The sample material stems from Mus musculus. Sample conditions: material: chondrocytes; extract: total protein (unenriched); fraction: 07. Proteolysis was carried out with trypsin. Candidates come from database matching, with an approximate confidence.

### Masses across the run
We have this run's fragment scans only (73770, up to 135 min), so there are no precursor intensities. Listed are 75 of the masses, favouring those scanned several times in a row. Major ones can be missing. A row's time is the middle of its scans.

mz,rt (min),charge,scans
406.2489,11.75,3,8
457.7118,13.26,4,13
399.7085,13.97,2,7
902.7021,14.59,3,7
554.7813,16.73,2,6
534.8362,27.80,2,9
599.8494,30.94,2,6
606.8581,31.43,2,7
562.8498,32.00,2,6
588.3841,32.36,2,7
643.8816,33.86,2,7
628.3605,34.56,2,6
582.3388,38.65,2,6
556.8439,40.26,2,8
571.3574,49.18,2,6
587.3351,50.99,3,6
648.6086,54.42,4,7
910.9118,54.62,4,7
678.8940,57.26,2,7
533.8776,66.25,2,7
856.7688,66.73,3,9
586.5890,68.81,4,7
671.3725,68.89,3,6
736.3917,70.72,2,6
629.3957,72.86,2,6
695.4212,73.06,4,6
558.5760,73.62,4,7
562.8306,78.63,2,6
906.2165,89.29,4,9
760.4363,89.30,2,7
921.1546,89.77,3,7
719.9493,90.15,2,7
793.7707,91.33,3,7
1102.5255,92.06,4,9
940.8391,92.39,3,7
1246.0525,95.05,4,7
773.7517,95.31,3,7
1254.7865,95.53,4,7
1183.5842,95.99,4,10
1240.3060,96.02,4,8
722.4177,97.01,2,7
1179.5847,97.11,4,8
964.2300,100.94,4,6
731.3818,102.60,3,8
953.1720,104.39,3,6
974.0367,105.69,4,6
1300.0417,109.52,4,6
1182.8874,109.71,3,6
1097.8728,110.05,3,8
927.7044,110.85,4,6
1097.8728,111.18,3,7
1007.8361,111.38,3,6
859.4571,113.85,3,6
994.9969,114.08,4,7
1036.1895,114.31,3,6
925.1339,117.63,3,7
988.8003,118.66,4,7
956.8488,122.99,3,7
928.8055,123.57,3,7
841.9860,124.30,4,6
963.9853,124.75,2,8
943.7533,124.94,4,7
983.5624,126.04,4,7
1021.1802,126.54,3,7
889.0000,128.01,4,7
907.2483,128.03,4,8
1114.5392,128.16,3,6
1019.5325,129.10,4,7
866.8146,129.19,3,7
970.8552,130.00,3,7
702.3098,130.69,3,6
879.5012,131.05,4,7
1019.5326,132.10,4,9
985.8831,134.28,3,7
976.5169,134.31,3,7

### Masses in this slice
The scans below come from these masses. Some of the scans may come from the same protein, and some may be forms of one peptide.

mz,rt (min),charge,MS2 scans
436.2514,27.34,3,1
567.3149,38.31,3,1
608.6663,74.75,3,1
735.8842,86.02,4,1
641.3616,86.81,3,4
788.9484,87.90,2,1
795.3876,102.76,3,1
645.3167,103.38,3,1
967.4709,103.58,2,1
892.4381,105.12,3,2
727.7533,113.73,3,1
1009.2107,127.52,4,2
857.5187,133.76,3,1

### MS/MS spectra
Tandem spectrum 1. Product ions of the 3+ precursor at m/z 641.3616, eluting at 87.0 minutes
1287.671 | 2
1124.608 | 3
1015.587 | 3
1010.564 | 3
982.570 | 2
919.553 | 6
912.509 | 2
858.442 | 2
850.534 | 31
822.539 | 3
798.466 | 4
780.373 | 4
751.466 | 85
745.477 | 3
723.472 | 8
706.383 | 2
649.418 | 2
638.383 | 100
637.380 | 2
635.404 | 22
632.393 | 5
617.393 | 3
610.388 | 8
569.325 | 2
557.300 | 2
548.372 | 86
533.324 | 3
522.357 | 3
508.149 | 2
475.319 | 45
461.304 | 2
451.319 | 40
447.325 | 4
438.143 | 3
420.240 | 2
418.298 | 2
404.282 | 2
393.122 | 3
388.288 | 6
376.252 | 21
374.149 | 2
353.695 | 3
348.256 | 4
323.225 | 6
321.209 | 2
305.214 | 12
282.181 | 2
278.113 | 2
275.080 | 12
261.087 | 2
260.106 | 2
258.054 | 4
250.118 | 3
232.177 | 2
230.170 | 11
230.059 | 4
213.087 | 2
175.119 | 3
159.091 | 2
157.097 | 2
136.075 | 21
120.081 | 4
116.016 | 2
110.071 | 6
Assignment: [TMTpro]-AVYLVC[Carbamidomethyl]NYSPK[TMTpro], probability 0.99
Peak labels:
  451.319 y1
  548.372 y2
  635.404 y3
  798.466 y4
  912.509 y5
  376.252 b1
  475.319 b2
  638.383 b3
  751.466 b4
  850.534 b5
  1010.564 b6
  1124.608 b7
  1287.671 b8
  617.393 y3-H2O
  348.256 a1
  447.325 a2
  610.388 a3
  723.472 a4
  822.539 a5
  982.570 a6
  250.118 internal-NY-CO
  260.106 internal-VC[Carbamidomethyl]
  275.080 internal-C[Carbamidomethyl]N
  278.113 internal-NY
  374.149 internal-VC[Carbamidomethyl]N
  438.143 internal-C[Carbamidomethyl]NY
  136.075 imm(Y)
  305.214 cleaved tag

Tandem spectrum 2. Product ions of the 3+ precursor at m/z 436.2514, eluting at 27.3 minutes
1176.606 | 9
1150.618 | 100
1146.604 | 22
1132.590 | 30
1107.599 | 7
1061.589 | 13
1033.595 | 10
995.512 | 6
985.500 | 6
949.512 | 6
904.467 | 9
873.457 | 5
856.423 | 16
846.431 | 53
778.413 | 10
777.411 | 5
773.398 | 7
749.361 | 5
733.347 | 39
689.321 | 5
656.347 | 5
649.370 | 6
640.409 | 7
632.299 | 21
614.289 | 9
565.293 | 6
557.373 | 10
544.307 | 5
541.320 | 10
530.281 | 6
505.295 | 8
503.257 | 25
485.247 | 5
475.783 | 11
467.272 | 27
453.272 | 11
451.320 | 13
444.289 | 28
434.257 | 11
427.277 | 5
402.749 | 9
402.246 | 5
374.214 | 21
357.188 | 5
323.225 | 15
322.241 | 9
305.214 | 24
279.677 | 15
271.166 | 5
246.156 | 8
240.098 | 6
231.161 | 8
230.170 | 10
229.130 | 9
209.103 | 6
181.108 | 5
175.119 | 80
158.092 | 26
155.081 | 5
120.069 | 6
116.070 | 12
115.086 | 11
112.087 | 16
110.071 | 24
Assignment: [TMTpro]-RLTEEQAR, probability 0.65 / [TMTpro]-RITEEQAR, probability 0.35
The I/L forms fit the peaks equally well.
Peak labels (best match):
  175.119 y1
  246.156 y2
  374.214 y3
  503.257 y4
  632.299 y5
  733.347 y6
  846.431 y7
  231.161 b1++
  402.749 b4++
  467.272 b5++
  1061.589 b6
  158.092 y1-NH3
  229.130 y2-NH3
  357.188 y3-NH3
  485.247 y4-H2O
  614.289 y5-H2O
  557.373 b2-NH3
  1033.595 a6
  112.087 imm(R-NH3)
  305.214 cleaved tag

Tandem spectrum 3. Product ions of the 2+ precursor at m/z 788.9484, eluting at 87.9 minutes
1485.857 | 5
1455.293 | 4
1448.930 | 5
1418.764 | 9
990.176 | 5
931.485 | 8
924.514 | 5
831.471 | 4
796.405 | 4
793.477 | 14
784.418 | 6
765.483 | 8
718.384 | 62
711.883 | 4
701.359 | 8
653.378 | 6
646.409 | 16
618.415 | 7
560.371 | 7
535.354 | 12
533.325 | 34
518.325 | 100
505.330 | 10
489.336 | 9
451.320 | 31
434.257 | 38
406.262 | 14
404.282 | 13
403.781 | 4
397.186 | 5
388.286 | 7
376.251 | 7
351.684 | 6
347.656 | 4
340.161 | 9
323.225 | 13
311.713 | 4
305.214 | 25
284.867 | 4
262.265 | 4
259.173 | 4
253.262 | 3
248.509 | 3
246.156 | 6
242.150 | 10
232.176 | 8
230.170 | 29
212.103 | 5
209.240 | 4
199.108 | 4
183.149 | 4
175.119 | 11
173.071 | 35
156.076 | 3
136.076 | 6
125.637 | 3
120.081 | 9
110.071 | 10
Assignment: [TMTpro]-EVIFMSDK[TMTpro], probability 0.99
Peak labels:
  451.320 y1
  653.378 y3
  784.418 y4
  931.485 y5
  434.257 b1
  533.325 b2
  646.409 b3
  793.477 b4
  924.514 b5
  406.262 a1
  505.330 a2
  618.415 a3
  765.483 a4
  120.081 imm(F)
  305.214 cleaved tag

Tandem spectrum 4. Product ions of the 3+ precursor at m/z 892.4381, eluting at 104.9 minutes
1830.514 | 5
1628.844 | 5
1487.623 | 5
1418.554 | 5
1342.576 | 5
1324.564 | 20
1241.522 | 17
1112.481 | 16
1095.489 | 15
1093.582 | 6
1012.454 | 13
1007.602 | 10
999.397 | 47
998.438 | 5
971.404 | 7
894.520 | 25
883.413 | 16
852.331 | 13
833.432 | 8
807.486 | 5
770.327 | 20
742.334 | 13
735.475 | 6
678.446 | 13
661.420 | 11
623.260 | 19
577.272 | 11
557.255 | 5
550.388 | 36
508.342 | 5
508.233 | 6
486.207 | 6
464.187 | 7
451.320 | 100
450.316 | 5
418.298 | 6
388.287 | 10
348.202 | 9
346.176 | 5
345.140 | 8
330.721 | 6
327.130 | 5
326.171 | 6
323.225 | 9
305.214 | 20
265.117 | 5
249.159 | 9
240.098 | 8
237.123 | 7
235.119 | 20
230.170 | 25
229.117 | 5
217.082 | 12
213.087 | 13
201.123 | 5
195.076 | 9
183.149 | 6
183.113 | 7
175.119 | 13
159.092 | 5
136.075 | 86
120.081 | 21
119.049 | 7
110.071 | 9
Assignment: NDPHLC[Carbamidomethyl]DFIETYYLSEQVK[TMTpro], probability 0.99
Peak labels:
  451.320 y1
  550.388 y2
  678.446 y3
  807.486 y4
  894.520 y5
  1007.602 y6
  327.130 b3
  464.187 b4
  577.272 b5
  852.331 b7
  999.397 b8
  1112.481 b9
  1241.522 b10
  1342.576 b11
  661.420 y3-NH3
  1324.564 b11-H2O
  1487.623 b12-H2O
  971.404 a8
  183.113 internal-LS-H2O
  201.123 internal-LS
  213.087 internal-DP
  217.082 internal-SE
  235.119 internal-PH
  237.123 internal-TY-CO
  265.117 internal-TY
  345.140 internal-SEQ
  348.202 internal-PHL
  508.233 internal-PHLC[Carbamidomethyl]
  623.260 internal-PHLC[Carbamidomethyl]D
  770.327 internal-PHLC[Carbamidomethyl]DF
  110.071 imm(H)
  120.081 imm(F)
  136.075 imm(Y)
  305.214 cleaved tag

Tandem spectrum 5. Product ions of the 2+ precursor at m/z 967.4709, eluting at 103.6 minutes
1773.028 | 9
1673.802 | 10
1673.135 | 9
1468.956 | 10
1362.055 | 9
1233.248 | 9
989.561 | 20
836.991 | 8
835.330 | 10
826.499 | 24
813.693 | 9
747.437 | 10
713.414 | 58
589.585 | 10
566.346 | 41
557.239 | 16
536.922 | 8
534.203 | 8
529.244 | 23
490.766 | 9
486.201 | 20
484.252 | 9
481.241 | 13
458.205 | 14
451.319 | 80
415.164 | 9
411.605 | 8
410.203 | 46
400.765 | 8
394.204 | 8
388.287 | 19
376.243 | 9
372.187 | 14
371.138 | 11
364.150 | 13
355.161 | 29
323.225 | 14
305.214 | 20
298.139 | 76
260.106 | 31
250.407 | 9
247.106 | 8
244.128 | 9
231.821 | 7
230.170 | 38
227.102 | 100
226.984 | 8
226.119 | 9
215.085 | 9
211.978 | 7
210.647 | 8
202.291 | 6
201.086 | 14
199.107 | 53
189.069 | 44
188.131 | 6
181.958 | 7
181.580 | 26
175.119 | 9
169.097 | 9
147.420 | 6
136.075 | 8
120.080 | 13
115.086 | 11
Assignment: MGAPEAGMAEYLFDK[TMTpro], probability 0.99
Peak labels:
  451.319 y1
  566.346 y2
  713.414 y3
  826.499 y4
  989.561 y5
  189.069 b2
  260.106 b3
  486.201 b5
  557.239 b6
  458.205 a5
  529.244 a6
  226.119 internal-GAP
  298.139 internal-APE
  355.161 internal-GAPE
  364.150 internal-AEY
  120.080 imm(F)
  136.075 imm(Y)
  305.214 cleaved tag

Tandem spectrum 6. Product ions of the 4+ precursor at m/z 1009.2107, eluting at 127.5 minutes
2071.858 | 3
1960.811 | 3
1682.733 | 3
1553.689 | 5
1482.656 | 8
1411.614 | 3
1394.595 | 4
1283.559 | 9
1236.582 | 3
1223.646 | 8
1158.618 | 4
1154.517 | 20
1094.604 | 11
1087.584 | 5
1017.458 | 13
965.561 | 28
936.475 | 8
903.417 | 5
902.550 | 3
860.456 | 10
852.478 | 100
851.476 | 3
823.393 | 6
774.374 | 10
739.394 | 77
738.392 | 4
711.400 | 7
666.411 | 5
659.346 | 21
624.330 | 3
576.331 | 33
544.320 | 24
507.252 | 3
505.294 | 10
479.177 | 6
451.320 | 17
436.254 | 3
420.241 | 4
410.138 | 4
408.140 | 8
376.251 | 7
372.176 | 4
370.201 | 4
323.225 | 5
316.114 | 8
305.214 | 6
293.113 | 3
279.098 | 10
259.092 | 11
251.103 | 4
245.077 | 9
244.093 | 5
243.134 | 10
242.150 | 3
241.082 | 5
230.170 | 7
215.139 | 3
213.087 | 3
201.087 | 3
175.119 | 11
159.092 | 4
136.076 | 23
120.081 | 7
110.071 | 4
Assignment: [TMTpro]-AEAYLIEEMYDEAIQDYEAAQEHNEN[Deamidated]DQQIR, probability 0.99
Peak labels:
  175.119 y1
  544.320 y4
  659.346 y5
  774.374 y6
  903.417 y7
  1017.458 y8
  1154.517 y9
  1283.559 y10
  1411.614 y11
  1482.656 y12
  1553.689 y13
  1682.733 y14
  1960.811 y16
  376.251 b1
  505.294 b2
  576.331 b3
  739.394 b4
  852.478 b5
  965.561 b6
  1094.604 b7
  1223.646 b8
  1394.595 y11-NH3
  2071.858 y17-NH3
  711.400 a4
  201.087 internal-EA
  215.139 internal-IE-CO
  241.082 internal-EE-H2O
  242.150 internal-IQ
  243.134 internal-IE
  244.093 internal-QD
  245.077 internal-DE
  251.103 internal-YD-CO
  259.092 internal-EE
  279.098 internal-YD
  293.113 internal-YE
  316.114 internal-DEA
  372.176 internal-IEE
  408.140 internal-YDE
  410.138 internal-MYD
  479.177 internal-YDEA
  110.071 imm(H)
  136.076 imm(Y)
  305.214 cleaved tag

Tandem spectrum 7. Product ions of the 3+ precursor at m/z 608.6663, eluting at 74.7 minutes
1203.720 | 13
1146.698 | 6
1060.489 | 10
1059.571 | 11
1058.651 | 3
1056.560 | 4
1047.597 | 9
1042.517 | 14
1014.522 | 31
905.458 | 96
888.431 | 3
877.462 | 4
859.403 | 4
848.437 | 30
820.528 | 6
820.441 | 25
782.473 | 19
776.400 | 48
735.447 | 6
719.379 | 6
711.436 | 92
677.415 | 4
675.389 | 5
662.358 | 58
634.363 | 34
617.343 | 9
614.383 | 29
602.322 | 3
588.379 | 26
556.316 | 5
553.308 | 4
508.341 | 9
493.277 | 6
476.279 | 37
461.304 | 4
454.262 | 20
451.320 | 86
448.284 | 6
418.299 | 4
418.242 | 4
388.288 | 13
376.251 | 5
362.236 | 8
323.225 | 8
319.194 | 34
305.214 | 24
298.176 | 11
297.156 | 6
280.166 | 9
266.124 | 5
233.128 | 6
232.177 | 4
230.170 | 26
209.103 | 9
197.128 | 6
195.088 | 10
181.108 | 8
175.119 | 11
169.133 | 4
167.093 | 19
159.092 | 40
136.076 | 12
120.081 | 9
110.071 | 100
Assignment: [TMTpro]-GNWWGHAPYK[TMTpro], probability 0.99
Peak labels:
  451.320 y1
  614.383 y2
  711.436 y3
  782.473 y4
  362.236 b1
  476.279 b2
  662.358 b3
  848.437 b4
  905.458 b5
  1042.517 b6
  888.431 b5-NH3
  448.284 a2
  634.363 a3
  820.441 a4
  877.462 a5
  1014.522 a6
  167.093 internal-GH-CO
  181.108 internal-HA-CO
  195.088 internal-GH
  209.103 internal-HA
  266.124 internal-GHA
  110.071 imm(H)
  136.076 imm(Y)
  159.092 imm(W)
  305.214 cleaved tag

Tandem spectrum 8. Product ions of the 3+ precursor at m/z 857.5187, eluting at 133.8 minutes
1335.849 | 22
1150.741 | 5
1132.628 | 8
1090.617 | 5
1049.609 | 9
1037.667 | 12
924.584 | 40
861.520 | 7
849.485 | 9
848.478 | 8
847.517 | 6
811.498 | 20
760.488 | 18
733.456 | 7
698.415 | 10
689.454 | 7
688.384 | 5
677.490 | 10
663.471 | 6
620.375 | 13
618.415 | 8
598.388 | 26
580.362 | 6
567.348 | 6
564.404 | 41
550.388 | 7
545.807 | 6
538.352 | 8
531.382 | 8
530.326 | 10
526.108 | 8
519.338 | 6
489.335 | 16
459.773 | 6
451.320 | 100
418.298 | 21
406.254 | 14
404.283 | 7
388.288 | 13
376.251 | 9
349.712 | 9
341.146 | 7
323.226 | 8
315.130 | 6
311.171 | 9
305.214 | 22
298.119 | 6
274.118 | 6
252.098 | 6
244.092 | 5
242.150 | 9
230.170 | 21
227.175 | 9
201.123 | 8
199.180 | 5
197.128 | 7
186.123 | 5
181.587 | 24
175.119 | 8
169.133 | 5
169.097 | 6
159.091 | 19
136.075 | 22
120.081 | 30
Assignment: [TMTpro]-PQPAILLLTAAQDAAEVLK[TMTpro], probability 0.99
Peak labels:
  451.320 y1
  564.404 y2
  663.471 y3
  1049.609 y7
  530.326 b2
  698.415 b4
  811.498 b5
  924.584 b6
  1037.667 b7
  1150.741 b8
  315.130 internal-AQD
  305.214 cleaved tag

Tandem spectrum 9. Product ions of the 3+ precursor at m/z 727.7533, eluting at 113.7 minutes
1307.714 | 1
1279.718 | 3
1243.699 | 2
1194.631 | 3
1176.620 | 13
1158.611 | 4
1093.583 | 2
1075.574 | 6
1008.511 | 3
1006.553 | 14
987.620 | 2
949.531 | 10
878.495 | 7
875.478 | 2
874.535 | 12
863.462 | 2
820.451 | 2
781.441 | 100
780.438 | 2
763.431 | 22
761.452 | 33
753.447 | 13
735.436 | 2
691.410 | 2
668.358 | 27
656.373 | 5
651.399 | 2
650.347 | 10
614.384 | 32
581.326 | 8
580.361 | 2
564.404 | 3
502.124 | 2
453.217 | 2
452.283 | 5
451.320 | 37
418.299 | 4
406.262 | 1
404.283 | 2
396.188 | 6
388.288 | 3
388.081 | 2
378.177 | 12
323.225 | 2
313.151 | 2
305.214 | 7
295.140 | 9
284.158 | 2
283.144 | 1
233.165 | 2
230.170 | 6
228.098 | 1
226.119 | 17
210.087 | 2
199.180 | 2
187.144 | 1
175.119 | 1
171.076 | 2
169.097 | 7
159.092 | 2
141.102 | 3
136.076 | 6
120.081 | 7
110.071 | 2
Assignment: [TMTpro]-FESLPAGSTLIFYK[TMTpro], probability 0.99
Peak labels:
  451.320 y1
  614.384 y2
  761.452 y3
  874.535 y4
  987.620 y5
  452.283 b1
  581.326 b2
  668.358 b3
  781.441 b4
  878.495 b5
  949.531 b6
  1006.553 b7
  1093.583 b8
  1194.631 b9
  1307.714 b10
  650.347 b3-H2O
  763.431 b4-H2O
  1075.574 b8-H2O
  1176.620 b9-H2O
  753.447 a4
  1279.718 a10
  141.102 internal-PA-CO
  169.097 internal-PA
  226.119 internal-PAG
  313.151 internal-PAGS
  120.081 imm(F)
  136.076 imm(Y)
  305.214 cleaved tag

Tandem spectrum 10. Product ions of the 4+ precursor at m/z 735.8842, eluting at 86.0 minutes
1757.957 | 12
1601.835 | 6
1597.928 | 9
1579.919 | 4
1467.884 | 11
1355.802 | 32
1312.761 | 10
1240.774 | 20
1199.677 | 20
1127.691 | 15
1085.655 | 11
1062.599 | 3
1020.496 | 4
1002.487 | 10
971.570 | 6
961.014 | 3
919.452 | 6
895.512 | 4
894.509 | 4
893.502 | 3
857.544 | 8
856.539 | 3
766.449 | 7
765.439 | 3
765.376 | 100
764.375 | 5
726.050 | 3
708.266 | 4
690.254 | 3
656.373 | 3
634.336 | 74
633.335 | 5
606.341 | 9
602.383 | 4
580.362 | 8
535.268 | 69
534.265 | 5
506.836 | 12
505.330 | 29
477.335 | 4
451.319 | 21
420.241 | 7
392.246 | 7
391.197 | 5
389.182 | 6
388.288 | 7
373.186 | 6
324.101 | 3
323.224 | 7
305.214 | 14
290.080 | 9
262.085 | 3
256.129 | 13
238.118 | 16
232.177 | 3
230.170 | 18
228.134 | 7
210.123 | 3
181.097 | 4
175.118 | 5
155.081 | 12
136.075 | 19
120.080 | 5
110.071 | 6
Assignment: [TMTpro]-DDVMPGTYC[Carbamidomethyl]EIDLDK[TMTpro]EK[TMTpro], probability 0.99
Peak labels:
  451.319 y1
  580.362 y2
  506.836 y3++
  1127.691 y4
  1240.774 y5
  1355.802 y6
  1597.928 y8
  1757.957 y9
  961.014 y10++
  726.050 y13+++
  420.241 b1
  535.268 b2
  634.336 b3
  765.376 b4
  919.452 b6
  1020.496 b7
  1579.919 y8-H2O
  1002.487 b7-H2O
  392.246 a1
  606.341 a3
  155.081 internal-PG
  238.118 internal-PGT-H2O
  256.129 internal-PGT
  262.085 internal-C[Carbamidomethyl]E-CO
  290.080 internal-C[Carbamidomethyl]E
  324.101 internal-YC[Carbamidomethyl]
  708.266 internal-PGTYC[Carbamidomethyl]E
  136.075 imm(Y)
  305.214 cleaved tag

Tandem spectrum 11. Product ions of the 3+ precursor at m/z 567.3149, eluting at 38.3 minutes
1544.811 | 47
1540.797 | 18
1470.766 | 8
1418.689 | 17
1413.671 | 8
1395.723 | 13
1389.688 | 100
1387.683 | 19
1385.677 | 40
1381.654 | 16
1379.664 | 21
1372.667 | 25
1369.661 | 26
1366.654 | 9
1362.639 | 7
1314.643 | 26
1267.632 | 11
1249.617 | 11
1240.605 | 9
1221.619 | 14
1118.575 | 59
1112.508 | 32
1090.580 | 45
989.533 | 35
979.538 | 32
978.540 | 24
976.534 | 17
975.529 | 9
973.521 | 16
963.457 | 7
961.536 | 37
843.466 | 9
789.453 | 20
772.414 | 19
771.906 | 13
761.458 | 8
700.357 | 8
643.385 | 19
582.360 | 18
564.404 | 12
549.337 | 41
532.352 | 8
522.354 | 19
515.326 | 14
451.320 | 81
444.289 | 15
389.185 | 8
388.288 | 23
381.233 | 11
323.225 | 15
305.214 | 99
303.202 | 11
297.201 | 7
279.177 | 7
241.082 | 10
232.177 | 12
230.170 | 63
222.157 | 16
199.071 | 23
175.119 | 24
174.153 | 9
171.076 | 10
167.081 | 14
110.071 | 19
Assignment: [TMTpro]-RAQEAEEMK[TMTpro], probability 0.99
Peak labels:
  451.320 y1
  582.360 y2
  532.352 b2
  789.453 b4
  989.533 b6
  1118.575 b7
  1249.617 b8
  1221.619 y8-H2O
  515.326 b2-NH3
  643.385 b3-NH3
  843.466 b5-NH3
  761.458 a4
  961.536 a6
  1090.580 a7
  305.214 cleaved tag

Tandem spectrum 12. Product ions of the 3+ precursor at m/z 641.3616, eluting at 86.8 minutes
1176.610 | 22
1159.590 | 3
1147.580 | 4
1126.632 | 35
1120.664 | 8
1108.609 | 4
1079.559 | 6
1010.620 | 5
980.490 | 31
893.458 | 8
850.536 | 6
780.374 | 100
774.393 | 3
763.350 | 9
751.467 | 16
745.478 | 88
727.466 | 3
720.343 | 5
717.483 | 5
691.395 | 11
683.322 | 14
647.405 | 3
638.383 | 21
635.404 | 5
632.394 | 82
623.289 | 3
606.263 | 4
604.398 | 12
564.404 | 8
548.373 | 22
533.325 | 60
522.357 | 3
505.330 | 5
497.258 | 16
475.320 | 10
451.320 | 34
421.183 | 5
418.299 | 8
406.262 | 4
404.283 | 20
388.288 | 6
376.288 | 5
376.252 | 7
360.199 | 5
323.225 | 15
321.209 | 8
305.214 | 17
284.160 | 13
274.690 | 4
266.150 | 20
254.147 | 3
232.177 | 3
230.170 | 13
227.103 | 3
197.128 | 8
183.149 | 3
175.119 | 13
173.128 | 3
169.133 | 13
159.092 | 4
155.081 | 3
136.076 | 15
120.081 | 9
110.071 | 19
Same precursor as scan 1 and at about the same time. The peaks in common include that scan's b1, b2, b3, b4, b5, y1, y2 and y3.
Assignment: [TMTpro]-AVYLVC[Carbamidomethyl]NYSPK[TMTpro], probability 0.98
Peak labels:
  451.320 y1
  548.373 y2
  274.690 y2++
  635.404 y3
  376.252 b1
  475.320 b2
  638.383 b3
  751.467 b4
  850.536 b5
  136.076 imm(Y)
  305.214 cleaved tag
Probably mixed in: [TMTpro]-VEVLPVSLPGEHGQR, 3+, precursor 641.03. Ions: y1 175.119, y3 360.199, y4 497.258, b2 533.325, b3 632.394, y6 683.322, b4 745.478, y7 780.374, y8 893.458, y9 980.490, y10 1079.559, y11 1176.610

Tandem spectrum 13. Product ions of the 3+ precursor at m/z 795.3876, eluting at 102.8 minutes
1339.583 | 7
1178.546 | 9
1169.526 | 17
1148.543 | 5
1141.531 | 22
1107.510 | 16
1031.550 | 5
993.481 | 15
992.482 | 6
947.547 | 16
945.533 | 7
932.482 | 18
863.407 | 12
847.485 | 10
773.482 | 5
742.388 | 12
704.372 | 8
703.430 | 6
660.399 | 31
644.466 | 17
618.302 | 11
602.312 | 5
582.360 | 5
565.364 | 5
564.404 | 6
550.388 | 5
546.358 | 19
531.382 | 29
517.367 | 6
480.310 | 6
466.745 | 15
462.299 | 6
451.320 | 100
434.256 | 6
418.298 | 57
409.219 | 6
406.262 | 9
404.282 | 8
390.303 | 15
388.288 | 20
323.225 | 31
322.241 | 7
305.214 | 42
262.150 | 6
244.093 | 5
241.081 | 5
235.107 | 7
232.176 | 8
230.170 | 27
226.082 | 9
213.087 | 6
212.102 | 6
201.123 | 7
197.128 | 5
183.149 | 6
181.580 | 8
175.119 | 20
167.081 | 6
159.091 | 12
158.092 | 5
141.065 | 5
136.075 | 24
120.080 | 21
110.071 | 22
Assignment: [TMTpro]-LQNLDGTC[Carbamidomethyl]ADSYSFVFSR, probability 0.99
Peak labels:
  175.119 y1
  262.150 y2
  409.219 y3
  742.388 y6
  992.482 y8
  1107.510 y9
  1178.546 y10
  418.298 b1
  546.358 b2
  660.399 b3
  773.482 b4
  945.533 b6
  158.092 y1-NH3
  390.303 a1
  120.080 imm(F)
  136.075 imm(Y)
  305.214 cleaved tag

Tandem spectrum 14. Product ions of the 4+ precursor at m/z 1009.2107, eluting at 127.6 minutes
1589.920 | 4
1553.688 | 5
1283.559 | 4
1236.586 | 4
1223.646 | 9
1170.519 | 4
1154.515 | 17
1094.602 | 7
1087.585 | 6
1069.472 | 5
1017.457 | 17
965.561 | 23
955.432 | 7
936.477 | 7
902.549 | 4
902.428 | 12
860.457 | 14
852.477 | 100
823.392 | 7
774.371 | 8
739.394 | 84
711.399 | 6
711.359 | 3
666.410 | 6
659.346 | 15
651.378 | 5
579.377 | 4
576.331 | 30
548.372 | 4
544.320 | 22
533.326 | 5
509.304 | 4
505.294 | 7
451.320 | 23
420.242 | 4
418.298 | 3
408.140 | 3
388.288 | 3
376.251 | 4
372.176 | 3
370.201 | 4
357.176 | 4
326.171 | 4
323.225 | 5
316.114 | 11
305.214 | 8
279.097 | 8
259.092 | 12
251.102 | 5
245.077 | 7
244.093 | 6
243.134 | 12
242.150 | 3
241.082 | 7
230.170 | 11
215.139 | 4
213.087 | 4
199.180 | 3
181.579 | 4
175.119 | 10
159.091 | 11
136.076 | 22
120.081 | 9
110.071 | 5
The same precursor as scan 6 and at about the same time. Recurring here: that scan's y1, y4, y5, y6, y8, y9, y10 and y13.
Assignment: [TMTpro]-AEAYLIEEMYDEAIQDYEAAQEHNEN[Deamidated]DQQIR, probability 0.60 / [TMTpro]-AEAYLIEEMYDEAIQDYEAAQEHN[Deamidated]ENDQQIR, probability 0.35
The doubt is over which residue is modified.
Peak labels (best match):
  175.119 y1
  544.320 y4
  659.346 y5
  774.371 y6
  1017.457 y8
  1154.515 y9
  1283.559 y10
  1553.688 y13
  376.251 b1
  505.294 b2
  576.331 b3
  739.394 b4
  852.477 b5
  965.561 b6
  1094.602 b7
  1223.646 b8
  711.399 a4
  215.139 internal-IE-CO
  241.082 internal-EE-H2O
  242.150 internal-IQ
  243.134 internal-IE
  244.093 internal-QD
  245.077 internal-DE
  251.102 internal-YD-CO
  259.092 internal-EE
  279.097 internal-YD
  316.114 internal-DEA
  357.176 internal-IQD
  372.176 internal-IEE
  408.140 internal-YDE
  110.071 imm(H)
  136.076 imm(Y)
  305.214 cleaved tag

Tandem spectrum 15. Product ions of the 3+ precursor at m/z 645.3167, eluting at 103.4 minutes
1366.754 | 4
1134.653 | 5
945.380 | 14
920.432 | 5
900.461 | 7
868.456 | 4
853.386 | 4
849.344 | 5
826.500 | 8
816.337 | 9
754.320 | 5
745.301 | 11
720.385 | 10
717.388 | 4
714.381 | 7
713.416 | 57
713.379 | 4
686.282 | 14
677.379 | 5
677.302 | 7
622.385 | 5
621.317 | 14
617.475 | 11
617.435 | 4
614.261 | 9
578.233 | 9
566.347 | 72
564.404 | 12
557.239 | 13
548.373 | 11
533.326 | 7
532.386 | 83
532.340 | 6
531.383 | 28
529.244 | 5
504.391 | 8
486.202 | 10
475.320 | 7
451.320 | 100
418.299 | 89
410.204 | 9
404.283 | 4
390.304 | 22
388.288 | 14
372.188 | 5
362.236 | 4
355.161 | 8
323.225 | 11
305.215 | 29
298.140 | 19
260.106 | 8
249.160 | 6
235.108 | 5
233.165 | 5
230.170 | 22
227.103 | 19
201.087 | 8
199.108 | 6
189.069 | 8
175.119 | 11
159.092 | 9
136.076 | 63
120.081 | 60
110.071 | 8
Same neutral mass as scan 5, at another charge and at about the same time. Shared peaks include that scan's b2, b3, b5, b6, y1, y2, y3 and y4.
Assignment: MGAPEAGMAEYLFDK[TMTpro], probability 0.99
Peak labels:
  451.320 y1
  566.347 y2
  713.416 y3
  826.500 y4
  189.069 b2
  260.106 b3
  486.202 b5
  557.239 b6
  614.261 b7
  745.301 b8
  816.337 b9
  945.380 b10
  529.244 a6
  199.108 internal-PE-CO
  201.087 internal-EA
  227.103 internal-PE
  298.140 internal-APE
  355.161 internal-GAPE
  120.081 imm(F)
  136.076 imm(Y)
  305.215 cleaved tag

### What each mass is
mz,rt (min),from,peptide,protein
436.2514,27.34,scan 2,[TMTpro]-RLTEEQAR (I or L uncertain),Dlg4 (or a close relative)
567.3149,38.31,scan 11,[TMTpro]-RAQEAEEMK[TMTpro],Tor1aip1
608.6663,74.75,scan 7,[TMTpro]-GNWWGHAPYK[TMTpro],Crispld1
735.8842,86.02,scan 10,[TMTpro]-DDVMPGTYC[Carbamidomethyl]EIDLDK[TMTpro]EK[TMTpro],Tm9sf3
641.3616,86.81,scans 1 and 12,[TMTpro]-AVYLVC[Carbamidomethyl]NYSPK[TMTpro],Crispld1 (or a close relative)
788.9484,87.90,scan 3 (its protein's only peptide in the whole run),[TMTpro]-EVIFMSDK[TMTpro],Dctd (rests on one peptide)
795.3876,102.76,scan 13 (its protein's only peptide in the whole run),[TMTpro]-LQNLDGTC[Carbamidomethyl]ADSYSFVFSR,Rbp4 (rests on one peptide)
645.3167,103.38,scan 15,MGAPEAGMAEYLFDK[TMTpro],Fth1
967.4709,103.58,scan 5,MGAPEAGMAEYLFDK[TMTpro],Fth1
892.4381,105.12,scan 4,NDPHLC[Carbamidomethyl]DFIETYYLSEQVK[TMTpro],Fth1
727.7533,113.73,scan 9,[TMTpro]-FESLPAGSTLIFYK[TMTpro],Tor1aip1 (or a close relative)
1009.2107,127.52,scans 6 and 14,[TMTpro]-AEAYLIEEMYDEAIQDYEAAQEHNEN[Deamidated]DQQIR,Dnajc3
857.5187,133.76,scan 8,[TMTpro]-PQPAILLLTAAQDAAEVLK[TMTpro],Tor1aip1

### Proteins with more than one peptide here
- Scans 1, 7 and 12: 2 peptides of Cysteine-rich secretory protein LCCL domain-containing 1 (Crispld1, Q8CGD2). These scans cover residues 199-219 of its 500 residues. 1 of the peptides could also come from a close relative.
- Scans 4, 5 and 15: 2 peptides of Ferritin heavy chain (Fth1, P09528). These scans cover residues 126-144 and 159-173 of its 182 residues.
- Scans 8, 9 and 11: 3 peptides of Torsin-1A-interacting protein 1 (Tor1aip1, Q921T2). These scans cover residues 115-123, 417-435 and 493-506 of its 595 residues. 1 of the peptides could also come from a close relative.